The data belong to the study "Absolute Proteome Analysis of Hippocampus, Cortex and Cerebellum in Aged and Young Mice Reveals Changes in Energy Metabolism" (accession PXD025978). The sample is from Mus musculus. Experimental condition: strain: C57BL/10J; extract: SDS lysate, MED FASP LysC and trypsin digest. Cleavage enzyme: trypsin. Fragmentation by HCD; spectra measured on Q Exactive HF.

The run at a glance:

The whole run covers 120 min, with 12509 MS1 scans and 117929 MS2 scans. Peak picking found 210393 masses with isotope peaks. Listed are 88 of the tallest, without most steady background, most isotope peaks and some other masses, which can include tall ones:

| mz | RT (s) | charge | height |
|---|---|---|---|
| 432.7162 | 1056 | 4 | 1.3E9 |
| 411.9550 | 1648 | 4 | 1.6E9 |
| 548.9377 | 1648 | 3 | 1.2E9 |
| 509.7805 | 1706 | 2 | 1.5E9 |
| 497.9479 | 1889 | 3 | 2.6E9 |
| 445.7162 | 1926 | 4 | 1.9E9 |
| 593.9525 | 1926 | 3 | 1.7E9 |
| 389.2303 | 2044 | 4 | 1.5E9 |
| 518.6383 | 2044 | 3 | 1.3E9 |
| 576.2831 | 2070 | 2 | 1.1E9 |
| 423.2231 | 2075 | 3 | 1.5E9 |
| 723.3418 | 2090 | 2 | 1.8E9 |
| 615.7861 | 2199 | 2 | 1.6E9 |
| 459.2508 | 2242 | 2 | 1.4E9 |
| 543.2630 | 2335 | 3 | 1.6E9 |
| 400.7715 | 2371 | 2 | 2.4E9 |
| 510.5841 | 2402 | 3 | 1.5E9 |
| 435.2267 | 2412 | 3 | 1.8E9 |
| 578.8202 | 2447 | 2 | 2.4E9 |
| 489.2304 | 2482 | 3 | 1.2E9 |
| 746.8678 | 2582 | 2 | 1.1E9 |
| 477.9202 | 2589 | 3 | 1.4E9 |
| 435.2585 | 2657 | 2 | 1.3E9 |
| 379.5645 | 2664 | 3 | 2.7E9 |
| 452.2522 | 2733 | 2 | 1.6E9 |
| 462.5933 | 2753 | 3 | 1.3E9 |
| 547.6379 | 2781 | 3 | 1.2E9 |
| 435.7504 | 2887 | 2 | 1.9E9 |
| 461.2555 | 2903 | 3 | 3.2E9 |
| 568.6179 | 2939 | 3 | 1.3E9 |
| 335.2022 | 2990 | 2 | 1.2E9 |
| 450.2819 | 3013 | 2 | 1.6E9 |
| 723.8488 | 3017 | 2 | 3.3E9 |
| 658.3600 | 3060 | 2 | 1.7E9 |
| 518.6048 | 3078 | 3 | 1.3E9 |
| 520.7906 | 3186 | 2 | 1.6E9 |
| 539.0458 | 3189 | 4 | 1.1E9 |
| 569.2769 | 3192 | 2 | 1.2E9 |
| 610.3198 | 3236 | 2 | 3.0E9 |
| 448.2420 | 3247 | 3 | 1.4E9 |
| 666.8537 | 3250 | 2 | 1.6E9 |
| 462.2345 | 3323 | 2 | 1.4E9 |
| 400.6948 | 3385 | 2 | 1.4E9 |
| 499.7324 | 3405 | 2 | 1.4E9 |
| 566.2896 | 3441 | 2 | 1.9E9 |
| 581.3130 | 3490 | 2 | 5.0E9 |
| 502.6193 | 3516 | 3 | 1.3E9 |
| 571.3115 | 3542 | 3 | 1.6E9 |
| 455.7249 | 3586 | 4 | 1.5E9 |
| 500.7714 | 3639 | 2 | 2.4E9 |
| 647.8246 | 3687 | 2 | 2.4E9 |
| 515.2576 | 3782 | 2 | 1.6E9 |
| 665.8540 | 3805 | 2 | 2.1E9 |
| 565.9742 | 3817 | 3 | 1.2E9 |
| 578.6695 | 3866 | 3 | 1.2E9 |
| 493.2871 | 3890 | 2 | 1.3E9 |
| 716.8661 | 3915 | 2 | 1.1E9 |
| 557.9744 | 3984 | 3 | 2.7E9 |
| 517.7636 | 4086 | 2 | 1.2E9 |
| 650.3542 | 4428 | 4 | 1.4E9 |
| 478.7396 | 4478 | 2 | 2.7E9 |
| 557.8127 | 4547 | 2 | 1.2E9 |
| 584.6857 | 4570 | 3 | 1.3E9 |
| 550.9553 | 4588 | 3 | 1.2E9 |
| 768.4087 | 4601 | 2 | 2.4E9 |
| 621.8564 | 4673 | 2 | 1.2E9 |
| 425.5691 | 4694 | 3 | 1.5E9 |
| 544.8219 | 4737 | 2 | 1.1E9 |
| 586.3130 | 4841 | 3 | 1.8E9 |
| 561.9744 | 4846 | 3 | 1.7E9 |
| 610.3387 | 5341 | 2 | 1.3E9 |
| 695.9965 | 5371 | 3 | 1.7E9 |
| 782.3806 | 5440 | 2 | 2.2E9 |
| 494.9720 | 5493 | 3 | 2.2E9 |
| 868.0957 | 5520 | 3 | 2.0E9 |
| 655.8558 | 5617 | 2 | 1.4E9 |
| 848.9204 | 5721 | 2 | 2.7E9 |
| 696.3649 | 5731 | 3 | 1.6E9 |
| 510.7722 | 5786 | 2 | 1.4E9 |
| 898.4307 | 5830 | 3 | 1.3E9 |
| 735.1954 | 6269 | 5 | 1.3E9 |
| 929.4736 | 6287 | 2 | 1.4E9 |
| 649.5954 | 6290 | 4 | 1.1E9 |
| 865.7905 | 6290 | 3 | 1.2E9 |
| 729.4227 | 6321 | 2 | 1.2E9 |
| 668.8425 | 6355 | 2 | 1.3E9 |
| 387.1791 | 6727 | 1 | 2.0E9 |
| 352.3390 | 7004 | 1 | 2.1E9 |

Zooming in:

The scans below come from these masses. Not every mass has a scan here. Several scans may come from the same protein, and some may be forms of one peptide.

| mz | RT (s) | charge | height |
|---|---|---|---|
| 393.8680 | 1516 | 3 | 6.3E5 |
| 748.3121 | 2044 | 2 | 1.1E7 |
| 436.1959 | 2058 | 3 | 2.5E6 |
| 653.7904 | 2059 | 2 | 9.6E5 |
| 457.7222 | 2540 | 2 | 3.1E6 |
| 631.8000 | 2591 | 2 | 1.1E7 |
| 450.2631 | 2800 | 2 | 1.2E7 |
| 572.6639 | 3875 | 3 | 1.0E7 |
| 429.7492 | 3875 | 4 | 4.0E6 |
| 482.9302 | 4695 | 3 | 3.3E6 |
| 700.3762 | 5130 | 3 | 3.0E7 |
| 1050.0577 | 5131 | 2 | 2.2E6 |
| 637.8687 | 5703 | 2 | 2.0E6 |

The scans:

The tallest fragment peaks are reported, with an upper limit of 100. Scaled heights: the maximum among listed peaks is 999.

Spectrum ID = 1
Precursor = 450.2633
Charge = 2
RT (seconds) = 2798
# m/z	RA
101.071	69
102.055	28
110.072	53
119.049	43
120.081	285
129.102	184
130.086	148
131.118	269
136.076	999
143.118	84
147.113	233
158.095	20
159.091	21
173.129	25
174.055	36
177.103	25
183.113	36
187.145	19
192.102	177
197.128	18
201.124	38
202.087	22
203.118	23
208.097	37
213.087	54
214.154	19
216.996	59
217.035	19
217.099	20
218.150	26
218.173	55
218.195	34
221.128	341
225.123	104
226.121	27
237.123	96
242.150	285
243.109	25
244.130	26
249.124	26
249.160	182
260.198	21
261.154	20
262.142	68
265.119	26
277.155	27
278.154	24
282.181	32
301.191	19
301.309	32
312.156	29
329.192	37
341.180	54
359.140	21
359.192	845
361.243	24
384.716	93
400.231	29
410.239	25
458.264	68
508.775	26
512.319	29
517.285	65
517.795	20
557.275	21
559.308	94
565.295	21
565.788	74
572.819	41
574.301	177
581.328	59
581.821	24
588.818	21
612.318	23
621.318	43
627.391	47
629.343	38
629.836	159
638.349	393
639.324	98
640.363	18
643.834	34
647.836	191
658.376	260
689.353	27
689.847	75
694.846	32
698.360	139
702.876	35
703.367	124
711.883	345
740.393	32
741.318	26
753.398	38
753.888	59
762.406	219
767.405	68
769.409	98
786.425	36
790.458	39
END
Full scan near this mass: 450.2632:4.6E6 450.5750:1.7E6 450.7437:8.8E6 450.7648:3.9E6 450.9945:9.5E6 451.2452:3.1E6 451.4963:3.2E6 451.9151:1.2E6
Identified fragments: 147.113 y1, 262.142 y2, 359.192 y3, 458.264 y4, 559.308 y5, 658.376 y6, 242.150 b2, 129.102 y1-H2O, 130.086 y1-NH3, 244.130 y2-H2O, 341.180 y3-H2O, 640.363 y6-H2O, 769.409 y7-NH3, 384.716 y7-H2O++, 225.123 b2-NH3, 214.154 a2, 312.156 int(VPD), 101.071 imm Q
Suggested sequence: LQVTVPDK (almost certain, 99%)
From: Immunoglobulin-like domain-containing receptor 2 (Ildr2, B5TVM2)

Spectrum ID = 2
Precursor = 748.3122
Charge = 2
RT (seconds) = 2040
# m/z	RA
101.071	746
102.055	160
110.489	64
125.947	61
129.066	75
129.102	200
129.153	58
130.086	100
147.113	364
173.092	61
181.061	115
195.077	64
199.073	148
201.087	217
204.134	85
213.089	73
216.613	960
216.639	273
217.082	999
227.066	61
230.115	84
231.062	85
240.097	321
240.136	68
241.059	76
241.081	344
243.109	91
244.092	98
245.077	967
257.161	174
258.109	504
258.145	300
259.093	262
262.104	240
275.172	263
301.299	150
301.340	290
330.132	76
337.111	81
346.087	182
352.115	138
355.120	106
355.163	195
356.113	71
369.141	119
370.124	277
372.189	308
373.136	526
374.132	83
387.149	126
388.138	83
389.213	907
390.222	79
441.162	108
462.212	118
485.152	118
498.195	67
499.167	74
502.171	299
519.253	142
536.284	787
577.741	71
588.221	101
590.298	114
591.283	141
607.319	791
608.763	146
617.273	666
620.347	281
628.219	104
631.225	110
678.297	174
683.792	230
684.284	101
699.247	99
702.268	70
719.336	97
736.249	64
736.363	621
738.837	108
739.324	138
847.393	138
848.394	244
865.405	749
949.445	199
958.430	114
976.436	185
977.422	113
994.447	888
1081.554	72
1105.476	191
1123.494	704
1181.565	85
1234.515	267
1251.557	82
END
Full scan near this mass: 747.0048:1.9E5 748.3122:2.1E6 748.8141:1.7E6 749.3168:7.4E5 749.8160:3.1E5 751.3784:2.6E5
Identified fragments: 147.113 y1, 275.172 y2, 389.213 y3, 536.284 y4, 607.319 y5, 736.363 y6, 865.405 y7, 994.447 y8, 1123.494 y9, 1251.557 y10, 245.077 b2, 373.136 b3, 502.171 b4, 631.225 b5, 129.102 y1-H2O, 130.086 y1-NH3, 257.161 y2-H2O, 258.145 y2-NH3, 372.189 y3-NH3, 519.253 y4-NH3, 590.298 y5-NH3, 719.336 y6-NH3, 847.393 y7-H2O, 976.436 y8-H2O, 977.422 y8-NH3, 1105.476 y9-H2O, 1234.515 y10-NH3, 617.273 y10-H2O++, 227.066 b2-H2O, 355.120 b3-H2O, 356.113 b3-NH3, 485.152 b4-NH3, 217.082 a2, 173.092 int(EA-CO), 201.087 int(EA), 230.115 int(EQ-CO), 240.097 int(EQ-H2O), 241.081 int(EE-H2O), 243.109 int(NQ), 258.109 int(EQ), 259.093 int(EE), 330.132 int(EEA), 369.141 int(EQE-H2O), 370.124 int(EEE-H2O), 387.149 int(EQE), 388.138 int(EEE), 101.071 imm Q, 102.055 imm E
Suggested sequence: DEQEEEEAFNQK (almost certain, 99%)
From: Voltage-dependent R-type calcium channel subunit alpha-1E (Cacna1e, Q61290)

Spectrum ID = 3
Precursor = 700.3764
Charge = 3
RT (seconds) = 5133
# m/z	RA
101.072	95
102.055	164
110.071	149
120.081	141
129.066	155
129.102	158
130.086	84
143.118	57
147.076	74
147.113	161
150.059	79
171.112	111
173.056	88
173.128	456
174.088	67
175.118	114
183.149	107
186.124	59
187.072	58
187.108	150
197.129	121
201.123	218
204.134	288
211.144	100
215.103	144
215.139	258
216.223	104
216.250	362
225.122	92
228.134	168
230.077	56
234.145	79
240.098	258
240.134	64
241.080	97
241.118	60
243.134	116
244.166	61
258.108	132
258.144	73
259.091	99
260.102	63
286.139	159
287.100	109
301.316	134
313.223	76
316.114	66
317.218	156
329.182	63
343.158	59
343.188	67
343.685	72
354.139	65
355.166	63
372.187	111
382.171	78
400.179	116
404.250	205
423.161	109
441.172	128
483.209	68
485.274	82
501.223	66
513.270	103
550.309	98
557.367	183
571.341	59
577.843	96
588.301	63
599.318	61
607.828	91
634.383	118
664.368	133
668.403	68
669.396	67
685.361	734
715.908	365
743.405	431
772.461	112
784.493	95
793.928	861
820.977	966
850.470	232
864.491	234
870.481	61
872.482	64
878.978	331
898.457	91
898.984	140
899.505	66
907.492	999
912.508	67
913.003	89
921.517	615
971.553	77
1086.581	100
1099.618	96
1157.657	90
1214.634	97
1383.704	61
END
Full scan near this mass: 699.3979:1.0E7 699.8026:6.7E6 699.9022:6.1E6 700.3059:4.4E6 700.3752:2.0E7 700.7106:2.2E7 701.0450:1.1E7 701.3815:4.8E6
Identified fragments: 147.113 y1, 204.134 y2, 317.218 y3, 404.250 y4, 1099.618 y10, 550.309 y10++, 1214.634 y11, 607.828 y11++, 664.368 y12++, 743.405 y14++, 793.928 y15++, 850.470 y16++, 878.978 y17++, 907.492 y18++, 173.056 b2, 286.139 b3, 343.158 b4, 400.179 b5, 513.270 b6, 129.102 y1-H2O, 130.086 y1-NH3, 186.124 y2-H2O, 187.108 y2-NH3, 599.318 y11-NH3++, 898.984 y18-NH3++, 382.171 b5-H2O, 258.144 a3, 372.187 a5, 485.274 a6, 228.134 int(IGG), 329.182 int(GGLT), 101.072 imm Q
Suggested sequence: GDIGGLTSALDNQRSPLSLGK (almost certain, 99%)
From: Voltage-dependent R-type calcium channel subunit alpha-1E (Cacna1e, Q61290)

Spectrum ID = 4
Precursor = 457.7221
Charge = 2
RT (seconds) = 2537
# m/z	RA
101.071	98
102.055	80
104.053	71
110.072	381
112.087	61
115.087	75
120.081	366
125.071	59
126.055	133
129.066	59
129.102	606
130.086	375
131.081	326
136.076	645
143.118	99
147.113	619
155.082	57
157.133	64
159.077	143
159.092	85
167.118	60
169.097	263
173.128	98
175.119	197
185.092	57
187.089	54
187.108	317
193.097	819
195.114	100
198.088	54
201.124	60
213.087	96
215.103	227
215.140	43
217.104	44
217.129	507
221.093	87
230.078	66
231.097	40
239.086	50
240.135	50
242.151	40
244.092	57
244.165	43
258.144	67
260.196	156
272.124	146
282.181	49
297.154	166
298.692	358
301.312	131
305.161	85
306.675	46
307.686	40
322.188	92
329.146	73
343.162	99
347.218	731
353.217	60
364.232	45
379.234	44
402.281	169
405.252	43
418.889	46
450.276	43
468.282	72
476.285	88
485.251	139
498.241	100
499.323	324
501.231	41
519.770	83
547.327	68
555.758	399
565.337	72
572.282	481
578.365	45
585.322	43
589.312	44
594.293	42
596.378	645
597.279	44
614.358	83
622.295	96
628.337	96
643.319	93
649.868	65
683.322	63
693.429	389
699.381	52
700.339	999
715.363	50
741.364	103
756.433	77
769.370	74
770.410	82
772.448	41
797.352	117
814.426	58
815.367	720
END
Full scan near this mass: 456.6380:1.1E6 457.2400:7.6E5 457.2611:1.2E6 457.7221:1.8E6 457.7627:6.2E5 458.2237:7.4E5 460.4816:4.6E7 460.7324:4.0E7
Identified fragments: 175.119 y1, 322.188 y2, 485.251 y3, 572.282 y4, 643.319 y5, 700.339 y6, 815.367 y7, 215.103 b2, 272.124 b3, 343.162 b4, 305.161 y2-NH3, 797.352 y7-H2O, 187.108 a2, 244.092 int(DGA), 112.087 imm R-NH3, 120.081 imm F, 136.076 imm Y
Suggested sequence: VDGASYFR (almost certain, 99%)
From: Voltage-dependent R-type calcium channel subunit alpha-1E (Cacna1e, Q61290)

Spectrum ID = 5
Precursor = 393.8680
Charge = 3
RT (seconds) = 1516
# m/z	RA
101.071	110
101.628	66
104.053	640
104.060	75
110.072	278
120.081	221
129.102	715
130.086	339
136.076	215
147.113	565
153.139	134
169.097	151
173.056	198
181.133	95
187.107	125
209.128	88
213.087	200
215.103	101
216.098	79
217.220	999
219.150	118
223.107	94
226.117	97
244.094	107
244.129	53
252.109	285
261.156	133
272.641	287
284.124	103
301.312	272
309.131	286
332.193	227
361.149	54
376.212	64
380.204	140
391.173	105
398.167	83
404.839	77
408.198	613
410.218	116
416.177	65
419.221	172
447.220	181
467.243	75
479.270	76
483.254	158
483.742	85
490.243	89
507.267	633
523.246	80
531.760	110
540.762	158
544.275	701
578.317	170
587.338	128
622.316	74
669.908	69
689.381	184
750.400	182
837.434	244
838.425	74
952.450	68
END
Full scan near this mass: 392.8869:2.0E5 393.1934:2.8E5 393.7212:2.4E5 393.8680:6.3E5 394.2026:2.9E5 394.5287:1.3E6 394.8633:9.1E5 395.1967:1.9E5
Compared with scan 4, this peptide measures about 265.15 Da heavier. The peaks in common include that scan's b2. Shifted by that mass: that scan's y2 to 587.338 (y4 here), y3 to 750.400 (y5 here), y4 to 837.434 (y6 here).
Identified fragments: 147.113 y1, 587.338 y4, 750.400 y5, 837.434 y6, 419.221 y6++, 483.254 y8++, 540.762 y9++, 215.103 b2, 129.102 y1-H2O, 130.086 y1-NH3, 410.218 y6-H2O++, 531.760 y9-H2O++, 187.107 a2, 244.129 a3, 216.098 int(GAS), 244.094 int(DGA), 398.167 int(SYF), 110.072 imm H, 120.081 imm F, 136.076 imm Y
Suggested sequence: VDGASYFRHK (almost certain, 99%)
From: Voltage-dependent R-type calcium channel subunit alpha-1E (Cacna1e, Q61290)
Likely interfering peptide: NHGVVMPDANK [z=3] - 252.109 b2, 261.156 y2, 309.131 b3, 332.193 y3, 408.198 b4, 447.220 y4, 507.267 b5, 544.275 y5

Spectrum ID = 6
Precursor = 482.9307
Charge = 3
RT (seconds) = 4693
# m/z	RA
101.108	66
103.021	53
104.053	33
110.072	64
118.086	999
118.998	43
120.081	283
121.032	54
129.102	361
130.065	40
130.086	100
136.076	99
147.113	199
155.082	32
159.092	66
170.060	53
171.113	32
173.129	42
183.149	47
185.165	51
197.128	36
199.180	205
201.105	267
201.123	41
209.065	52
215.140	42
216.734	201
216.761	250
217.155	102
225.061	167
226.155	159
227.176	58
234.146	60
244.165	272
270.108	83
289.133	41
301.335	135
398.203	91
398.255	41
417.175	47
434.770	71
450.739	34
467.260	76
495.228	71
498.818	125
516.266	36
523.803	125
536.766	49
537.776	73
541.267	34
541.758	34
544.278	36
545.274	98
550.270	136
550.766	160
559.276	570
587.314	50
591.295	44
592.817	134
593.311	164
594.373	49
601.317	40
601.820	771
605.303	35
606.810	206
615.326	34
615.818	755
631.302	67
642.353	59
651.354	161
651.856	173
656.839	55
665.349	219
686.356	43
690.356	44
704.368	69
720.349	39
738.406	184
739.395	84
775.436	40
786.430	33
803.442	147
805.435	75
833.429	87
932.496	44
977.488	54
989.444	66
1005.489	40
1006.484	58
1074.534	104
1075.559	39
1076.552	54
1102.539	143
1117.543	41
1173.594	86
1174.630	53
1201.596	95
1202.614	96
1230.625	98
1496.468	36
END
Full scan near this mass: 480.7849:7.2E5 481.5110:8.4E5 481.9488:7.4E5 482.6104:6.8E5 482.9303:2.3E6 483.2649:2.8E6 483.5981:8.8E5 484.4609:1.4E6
Identified fragments: 118.086 y1, 217.155 y2, 226.155 b2, 398.203 b4, 545.274 b5, 1117.543 b10, 559.276 b10++, 1230.625 b11, 615.818 b11++, 665.349 b12++, 550.270 b10-H2O++, 550.766 b10-NH3++, 606.810 b11-H2O++, 656.839 b12-NH3++, 101.108 a1, 270.108 int(PGD), 417.175 int(PGDF), 104.053 imm M, 120.081 imm F
Suggested sequence: KPGDFPTRMSLVV (almost certain, 99%)
From: Immunoglobulin-like domain-containing receptor 2 (Ildr2, B5TVM2)

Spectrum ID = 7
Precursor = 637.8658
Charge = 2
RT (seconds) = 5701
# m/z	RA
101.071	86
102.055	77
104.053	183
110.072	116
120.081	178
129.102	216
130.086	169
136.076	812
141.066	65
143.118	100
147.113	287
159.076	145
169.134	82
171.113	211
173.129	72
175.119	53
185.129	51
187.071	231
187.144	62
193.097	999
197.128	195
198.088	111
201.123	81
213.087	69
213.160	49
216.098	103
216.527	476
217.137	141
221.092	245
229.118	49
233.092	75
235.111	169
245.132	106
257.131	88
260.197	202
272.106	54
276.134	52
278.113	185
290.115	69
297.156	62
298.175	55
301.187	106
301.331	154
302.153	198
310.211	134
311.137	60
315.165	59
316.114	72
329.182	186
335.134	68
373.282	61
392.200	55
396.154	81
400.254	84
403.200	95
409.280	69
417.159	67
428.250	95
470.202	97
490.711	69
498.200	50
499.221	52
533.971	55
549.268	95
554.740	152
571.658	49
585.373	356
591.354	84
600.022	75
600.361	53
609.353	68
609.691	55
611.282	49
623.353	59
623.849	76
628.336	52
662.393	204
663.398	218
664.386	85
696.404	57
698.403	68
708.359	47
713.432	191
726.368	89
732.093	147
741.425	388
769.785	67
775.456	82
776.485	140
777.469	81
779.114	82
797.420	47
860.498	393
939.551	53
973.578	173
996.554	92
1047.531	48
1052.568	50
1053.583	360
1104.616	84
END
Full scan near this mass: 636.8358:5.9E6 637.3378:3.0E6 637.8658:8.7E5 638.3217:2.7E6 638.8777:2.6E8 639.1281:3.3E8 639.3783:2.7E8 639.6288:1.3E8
Identified fragments: 175.119 y1, 585.373 y5, 713.432 y6, 860.498 y7, 973.578 y8, 1104.616 y9, 171.113 b2, 302.153 b3, 696.404 y6-NH3, 143.118 a2, 101.071 imm Q, 104.053 imm M, 120.081 imm F
Suggested sequence: VAMLFQPTVLR (highly likely, 85%)
From: Immunoglobulin-like domain-containing receptor 2 (Ildr2, B5TVM2)

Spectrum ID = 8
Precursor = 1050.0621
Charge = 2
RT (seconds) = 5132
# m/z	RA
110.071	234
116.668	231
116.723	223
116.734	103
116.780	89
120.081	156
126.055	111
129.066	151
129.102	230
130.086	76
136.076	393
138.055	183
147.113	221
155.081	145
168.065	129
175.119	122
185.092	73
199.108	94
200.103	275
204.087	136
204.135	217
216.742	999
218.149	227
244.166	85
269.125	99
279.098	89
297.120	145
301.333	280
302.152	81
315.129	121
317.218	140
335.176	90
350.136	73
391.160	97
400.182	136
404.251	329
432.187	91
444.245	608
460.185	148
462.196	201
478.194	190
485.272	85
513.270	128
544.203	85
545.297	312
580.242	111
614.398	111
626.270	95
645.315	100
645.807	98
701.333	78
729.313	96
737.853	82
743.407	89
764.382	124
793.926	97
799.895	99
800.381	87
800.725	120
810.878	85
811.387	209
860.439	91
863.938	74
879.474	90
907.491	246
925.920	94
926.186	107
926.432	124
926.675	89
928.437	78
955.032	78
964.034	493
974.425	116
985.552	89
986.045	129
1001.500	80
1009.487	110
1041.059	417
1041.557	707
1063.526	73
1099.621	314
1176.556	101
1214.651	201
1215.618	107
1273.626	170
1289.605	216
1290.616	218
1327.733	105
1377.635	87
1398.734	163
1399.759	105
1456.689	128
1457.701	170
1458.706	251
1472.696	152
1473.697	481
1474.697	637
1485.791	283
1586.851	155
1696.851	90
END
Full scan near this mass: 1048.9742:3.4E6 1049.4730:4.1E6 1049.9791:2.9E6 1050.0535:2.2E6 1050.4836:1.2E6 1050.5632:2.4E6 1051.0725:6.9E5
Same neutral mass as scan 3, at another charge and at about the same time. Recurring here: scan 3's y2, y3, y4, y10, y11, y14++, y15++ and y18++.
Identified fragments: 147.113 y1, 204.135 y2, 317.218 y3, 404.251 y4, 1099.621 y10, 1214.651 y11, 1327.733 y12, 1485.791 y14, 743.407 y14++, 1586.851 y15, 793.926 y15++, 907.491 y18++, 964.034 y19++, 400.182 b5, 513.270 b6, 129.102 y1-H2O, 130.086 y1-NH3, 955.032 y19-H2O++, 485.272 a6, 1041.059 precursor-H2O++, 1041.557 precursor-H2O++ isotope
Suggested sequence: GDIGGLTSALDNQRSPLSLGK (almost certain, 99%)
From: Voltage-dependent R-type calcium channel subunit alpha-1E (Cacna1e, Q61290)

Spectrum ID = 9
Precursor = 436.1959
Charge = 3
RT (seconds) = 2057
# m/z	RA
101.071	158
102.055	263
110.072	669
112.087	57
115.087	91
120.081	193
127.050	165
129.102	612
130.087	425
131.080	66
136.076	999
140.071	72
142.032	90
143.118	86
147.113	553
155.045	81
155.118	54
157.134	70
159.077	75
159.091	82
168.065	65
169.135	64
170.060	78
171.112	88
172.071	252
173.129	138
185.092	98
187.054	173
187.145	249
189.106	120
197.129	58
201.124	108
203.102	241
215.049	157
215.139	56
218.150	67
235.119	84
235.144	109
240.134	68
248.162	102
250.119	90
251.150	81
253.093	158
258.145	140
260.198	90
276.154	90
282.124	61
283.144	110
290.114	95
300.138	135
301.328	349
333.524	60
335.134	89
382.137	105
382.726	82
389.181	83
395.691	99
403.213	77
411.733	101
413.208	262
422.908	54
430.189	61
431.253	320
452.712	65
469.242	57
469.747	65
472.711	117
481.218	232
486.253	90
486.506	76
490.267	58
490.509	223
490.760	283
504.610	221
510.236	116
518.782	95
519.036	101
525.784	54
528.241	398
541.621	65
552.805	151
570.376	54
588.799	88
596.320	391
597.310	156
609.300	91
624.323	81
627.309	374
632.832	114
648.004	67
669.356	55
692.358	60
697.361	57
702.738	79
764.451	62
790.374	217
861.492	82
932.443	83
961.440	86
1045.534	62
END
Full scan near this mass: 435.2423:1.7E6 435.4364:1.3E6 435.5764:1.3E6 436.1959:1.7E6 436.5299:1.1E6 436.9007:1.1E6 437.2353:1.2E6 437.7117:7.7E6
Identified fragments: 147.113 y1, 276.154 y2, 413.208 y3, 528.241 y4, 627.309 y5, 790.374 y6, 395.691 y6++, 452.712 y7++, 961.440 y8, 481.218 y8++, 129.102 y1-H2O, 130.087 y1-NH3, 258.145 y2-H2O, 510.236 y4-H2O, 609.300 y5-H2O, 472.711 y8-NH3++, 215.049 b2-H2O, 102.055 a1, 430.189 precursor-H2O+++, 335.134 int(GNY), 382.137 int(DHE), 110.072 imm H, 136.076 imm Y
Suggested sequence: ECIGNYVDHEK (almost certain, 99%)
From: Voltage-dependent R-type calcium channel subunit alpha-1E (Cacna1e, Q61290)

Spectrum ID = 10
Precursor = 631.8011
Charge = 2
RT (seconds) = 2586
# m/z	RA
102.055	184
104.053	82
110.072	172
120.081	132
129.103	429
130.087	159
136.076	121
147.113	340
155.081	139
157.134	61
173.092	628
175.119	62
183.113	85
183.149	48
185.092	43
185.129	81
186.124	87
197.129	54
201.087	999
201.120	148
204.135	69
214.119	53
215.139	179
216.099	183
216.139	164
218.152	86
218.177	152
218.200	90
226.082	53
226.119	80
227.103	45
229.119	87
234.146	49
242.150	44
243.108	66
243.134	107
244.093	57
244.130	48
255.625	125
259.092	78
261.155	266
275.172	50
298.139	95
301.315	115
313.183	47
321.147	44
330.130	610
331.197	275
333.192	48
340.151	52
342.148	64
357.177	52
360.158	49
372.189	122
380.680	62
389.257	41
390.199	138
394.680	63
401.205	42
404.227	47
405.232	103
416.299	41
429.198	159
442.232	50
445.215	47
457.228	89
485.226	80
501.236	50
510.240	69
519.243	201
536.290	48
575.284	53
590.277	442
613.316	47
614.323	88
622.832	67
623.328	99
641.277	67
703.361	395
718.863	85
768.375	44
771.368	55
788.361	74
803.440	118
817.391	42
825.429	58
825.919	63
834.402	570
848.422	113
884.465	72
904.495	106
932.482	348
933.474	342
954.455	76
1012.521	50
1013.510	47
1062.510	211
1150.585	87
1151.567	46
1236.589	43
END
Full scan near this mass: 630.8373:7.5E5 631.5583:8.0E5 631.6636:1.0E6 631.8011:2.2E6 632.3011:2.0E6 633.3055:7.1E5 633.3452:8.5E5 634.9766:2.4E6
Identified fragments: 147.113 y1, 261.155 y2, 390.199 y3, 519.243 y4, 590.277 y5, 703.361 y6, 834.402 y7, 933.474 y8, 1062.510 y9, 201.087 b2, 330.130 b3, 429.198 b4, 129.103 y1-H2O, 130.087 y1-NH3, 244.130 y2-NH3, 372.189 y3-H2O, 173.092 a2, 401.205 a4, 157.134 int(LA-CO), 185.129 int(LA), 216.099 int(EN-CO), 226.082 int(EN-H2O), 229.119 int(EV), 244.093 int(EN), 259.092 int(EE), 342.148 int(EVM-H2O), 360.158 int(EVM), 102.055 imm E, 104.053 imm M
Suggested sequence: AEEVMLAEENK (almost certain, 99%)
From: Voltage-dependent R-type calcium channel subunit alpha-1E (Cacna1e, Q61290)

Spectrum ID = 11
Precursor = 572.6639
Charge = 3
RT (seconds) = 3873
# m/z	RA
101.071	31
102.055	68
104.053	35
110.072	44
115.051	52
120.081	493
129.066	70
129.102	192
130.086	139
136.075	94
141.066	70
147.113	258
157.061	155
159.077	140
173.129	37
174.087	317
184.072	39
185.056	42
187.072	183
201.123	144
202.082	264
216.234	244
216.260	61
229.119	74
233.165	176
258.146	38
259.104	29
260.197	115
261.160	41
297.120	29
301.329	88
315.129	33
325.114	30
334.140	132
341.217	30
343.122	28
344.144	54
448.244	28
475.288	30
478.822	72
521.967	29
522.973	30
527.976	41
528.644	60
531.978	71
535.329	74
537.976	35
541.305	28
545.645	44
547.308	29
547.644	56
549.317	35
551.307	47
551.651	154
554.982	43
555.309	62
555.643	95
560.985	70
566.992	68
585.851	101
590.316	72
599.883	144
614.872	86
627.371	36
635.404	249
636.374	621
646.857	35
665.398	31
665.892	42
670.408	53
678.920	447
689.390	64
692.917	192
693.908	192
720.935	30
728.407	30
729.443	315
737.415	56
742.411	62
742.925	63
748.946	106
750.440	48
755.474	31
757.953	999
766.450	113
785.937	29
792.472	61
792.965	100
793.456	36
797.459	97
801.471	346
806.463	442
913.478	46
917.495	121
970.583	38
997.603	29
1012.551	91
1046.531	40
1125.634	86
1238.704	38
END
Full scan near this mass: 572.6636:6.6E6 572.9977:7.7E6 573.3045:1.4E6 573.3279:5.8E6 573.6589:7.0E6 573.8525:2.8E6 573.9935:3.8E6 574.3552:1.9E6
Identified fragments: 147.113 y1, 260.197 y2, 478.822 y8++, 599.883 y10++, 635.404 y11++, 678.920 y12++, 729.443 y13++, 757.953 y14++, 801.471 y15++, 202.082 b2, 259.104 b3, 129.102 y1-H2O, 130.086 y1-NH3, 670.408 y12-NH3++, 720.935 y13-NH3++, 748.946 y14-H2O++, 792.472 y15-H2O++, 792.965 y15-NH3++, 184.072 b2-H2O, 185.056 b2-NH3, 343.122 b4-NH3, 174.087 a2, 566.992 precursor-NH3+++, 102.055 imm E
Suggested sequence: NSGTSALEVLRRATIK (almost certain, 99%)
From: Voltage-dependent R-type calcium channel subunit alpha-1E (Cacna1e, Q61290)

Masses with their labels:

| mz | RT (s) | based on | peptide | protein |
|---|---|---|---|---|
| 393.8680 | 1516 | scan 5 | VDGASYFRHK | Cacna1e |
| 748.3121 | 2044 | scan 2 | DEQEEEEAFNQK | Cacna1e |
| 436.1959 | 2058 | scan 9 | ECIGNYVDHEK | Cacna1e |
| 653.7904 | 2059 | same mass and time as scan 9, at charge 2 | ECIGNYVDHEK | Cacna1e |
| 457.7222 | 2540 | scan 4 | VDGASYFR | Cacna1e |
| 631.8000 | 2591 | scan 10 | AEEVMLAEENK | Cacna1e |
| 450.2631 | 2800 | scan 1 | LQVTVPDK | Ildr2 |
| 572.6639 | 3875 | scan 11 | NSGTSALEVLRRATIK | Cacna1e |
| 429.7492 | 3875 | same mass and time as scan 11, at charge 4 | NSGTSALEVLRRATIK | Cacna1e |
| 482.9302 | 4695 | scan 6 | KPGDFPTRMSLVV | Ildr2 |
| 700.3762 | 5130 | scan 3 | GDIGGLTSALDNQRSPLSLGK | Cacna1e |
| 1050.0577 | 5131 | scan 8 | GDIGGLTSALDNQRSPLSLGK | Cacna1e |
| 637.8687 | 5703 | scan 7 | VAMLFQPTVLR | Ildr2 |

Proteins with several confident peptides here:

- Scans 1, 6 and 7: 3 peptides of Immunoglobulin-like domain-containing receptor 2 (Ildr2, B5TVM2). These scans cover residues 36-43, 46-56 and 649-661 of its 661 residues.
- Scans 2, 3, 4, 5, 8, 9, 10 and 11: 7 peptides of Voltage-dependent R-type calcium channel subunit alpha-1E (Cacna1e, Q61290). These scans cover residues 391-417, 453-462, 716-727, 859-879 and 1331-1341 of its 2272 residues.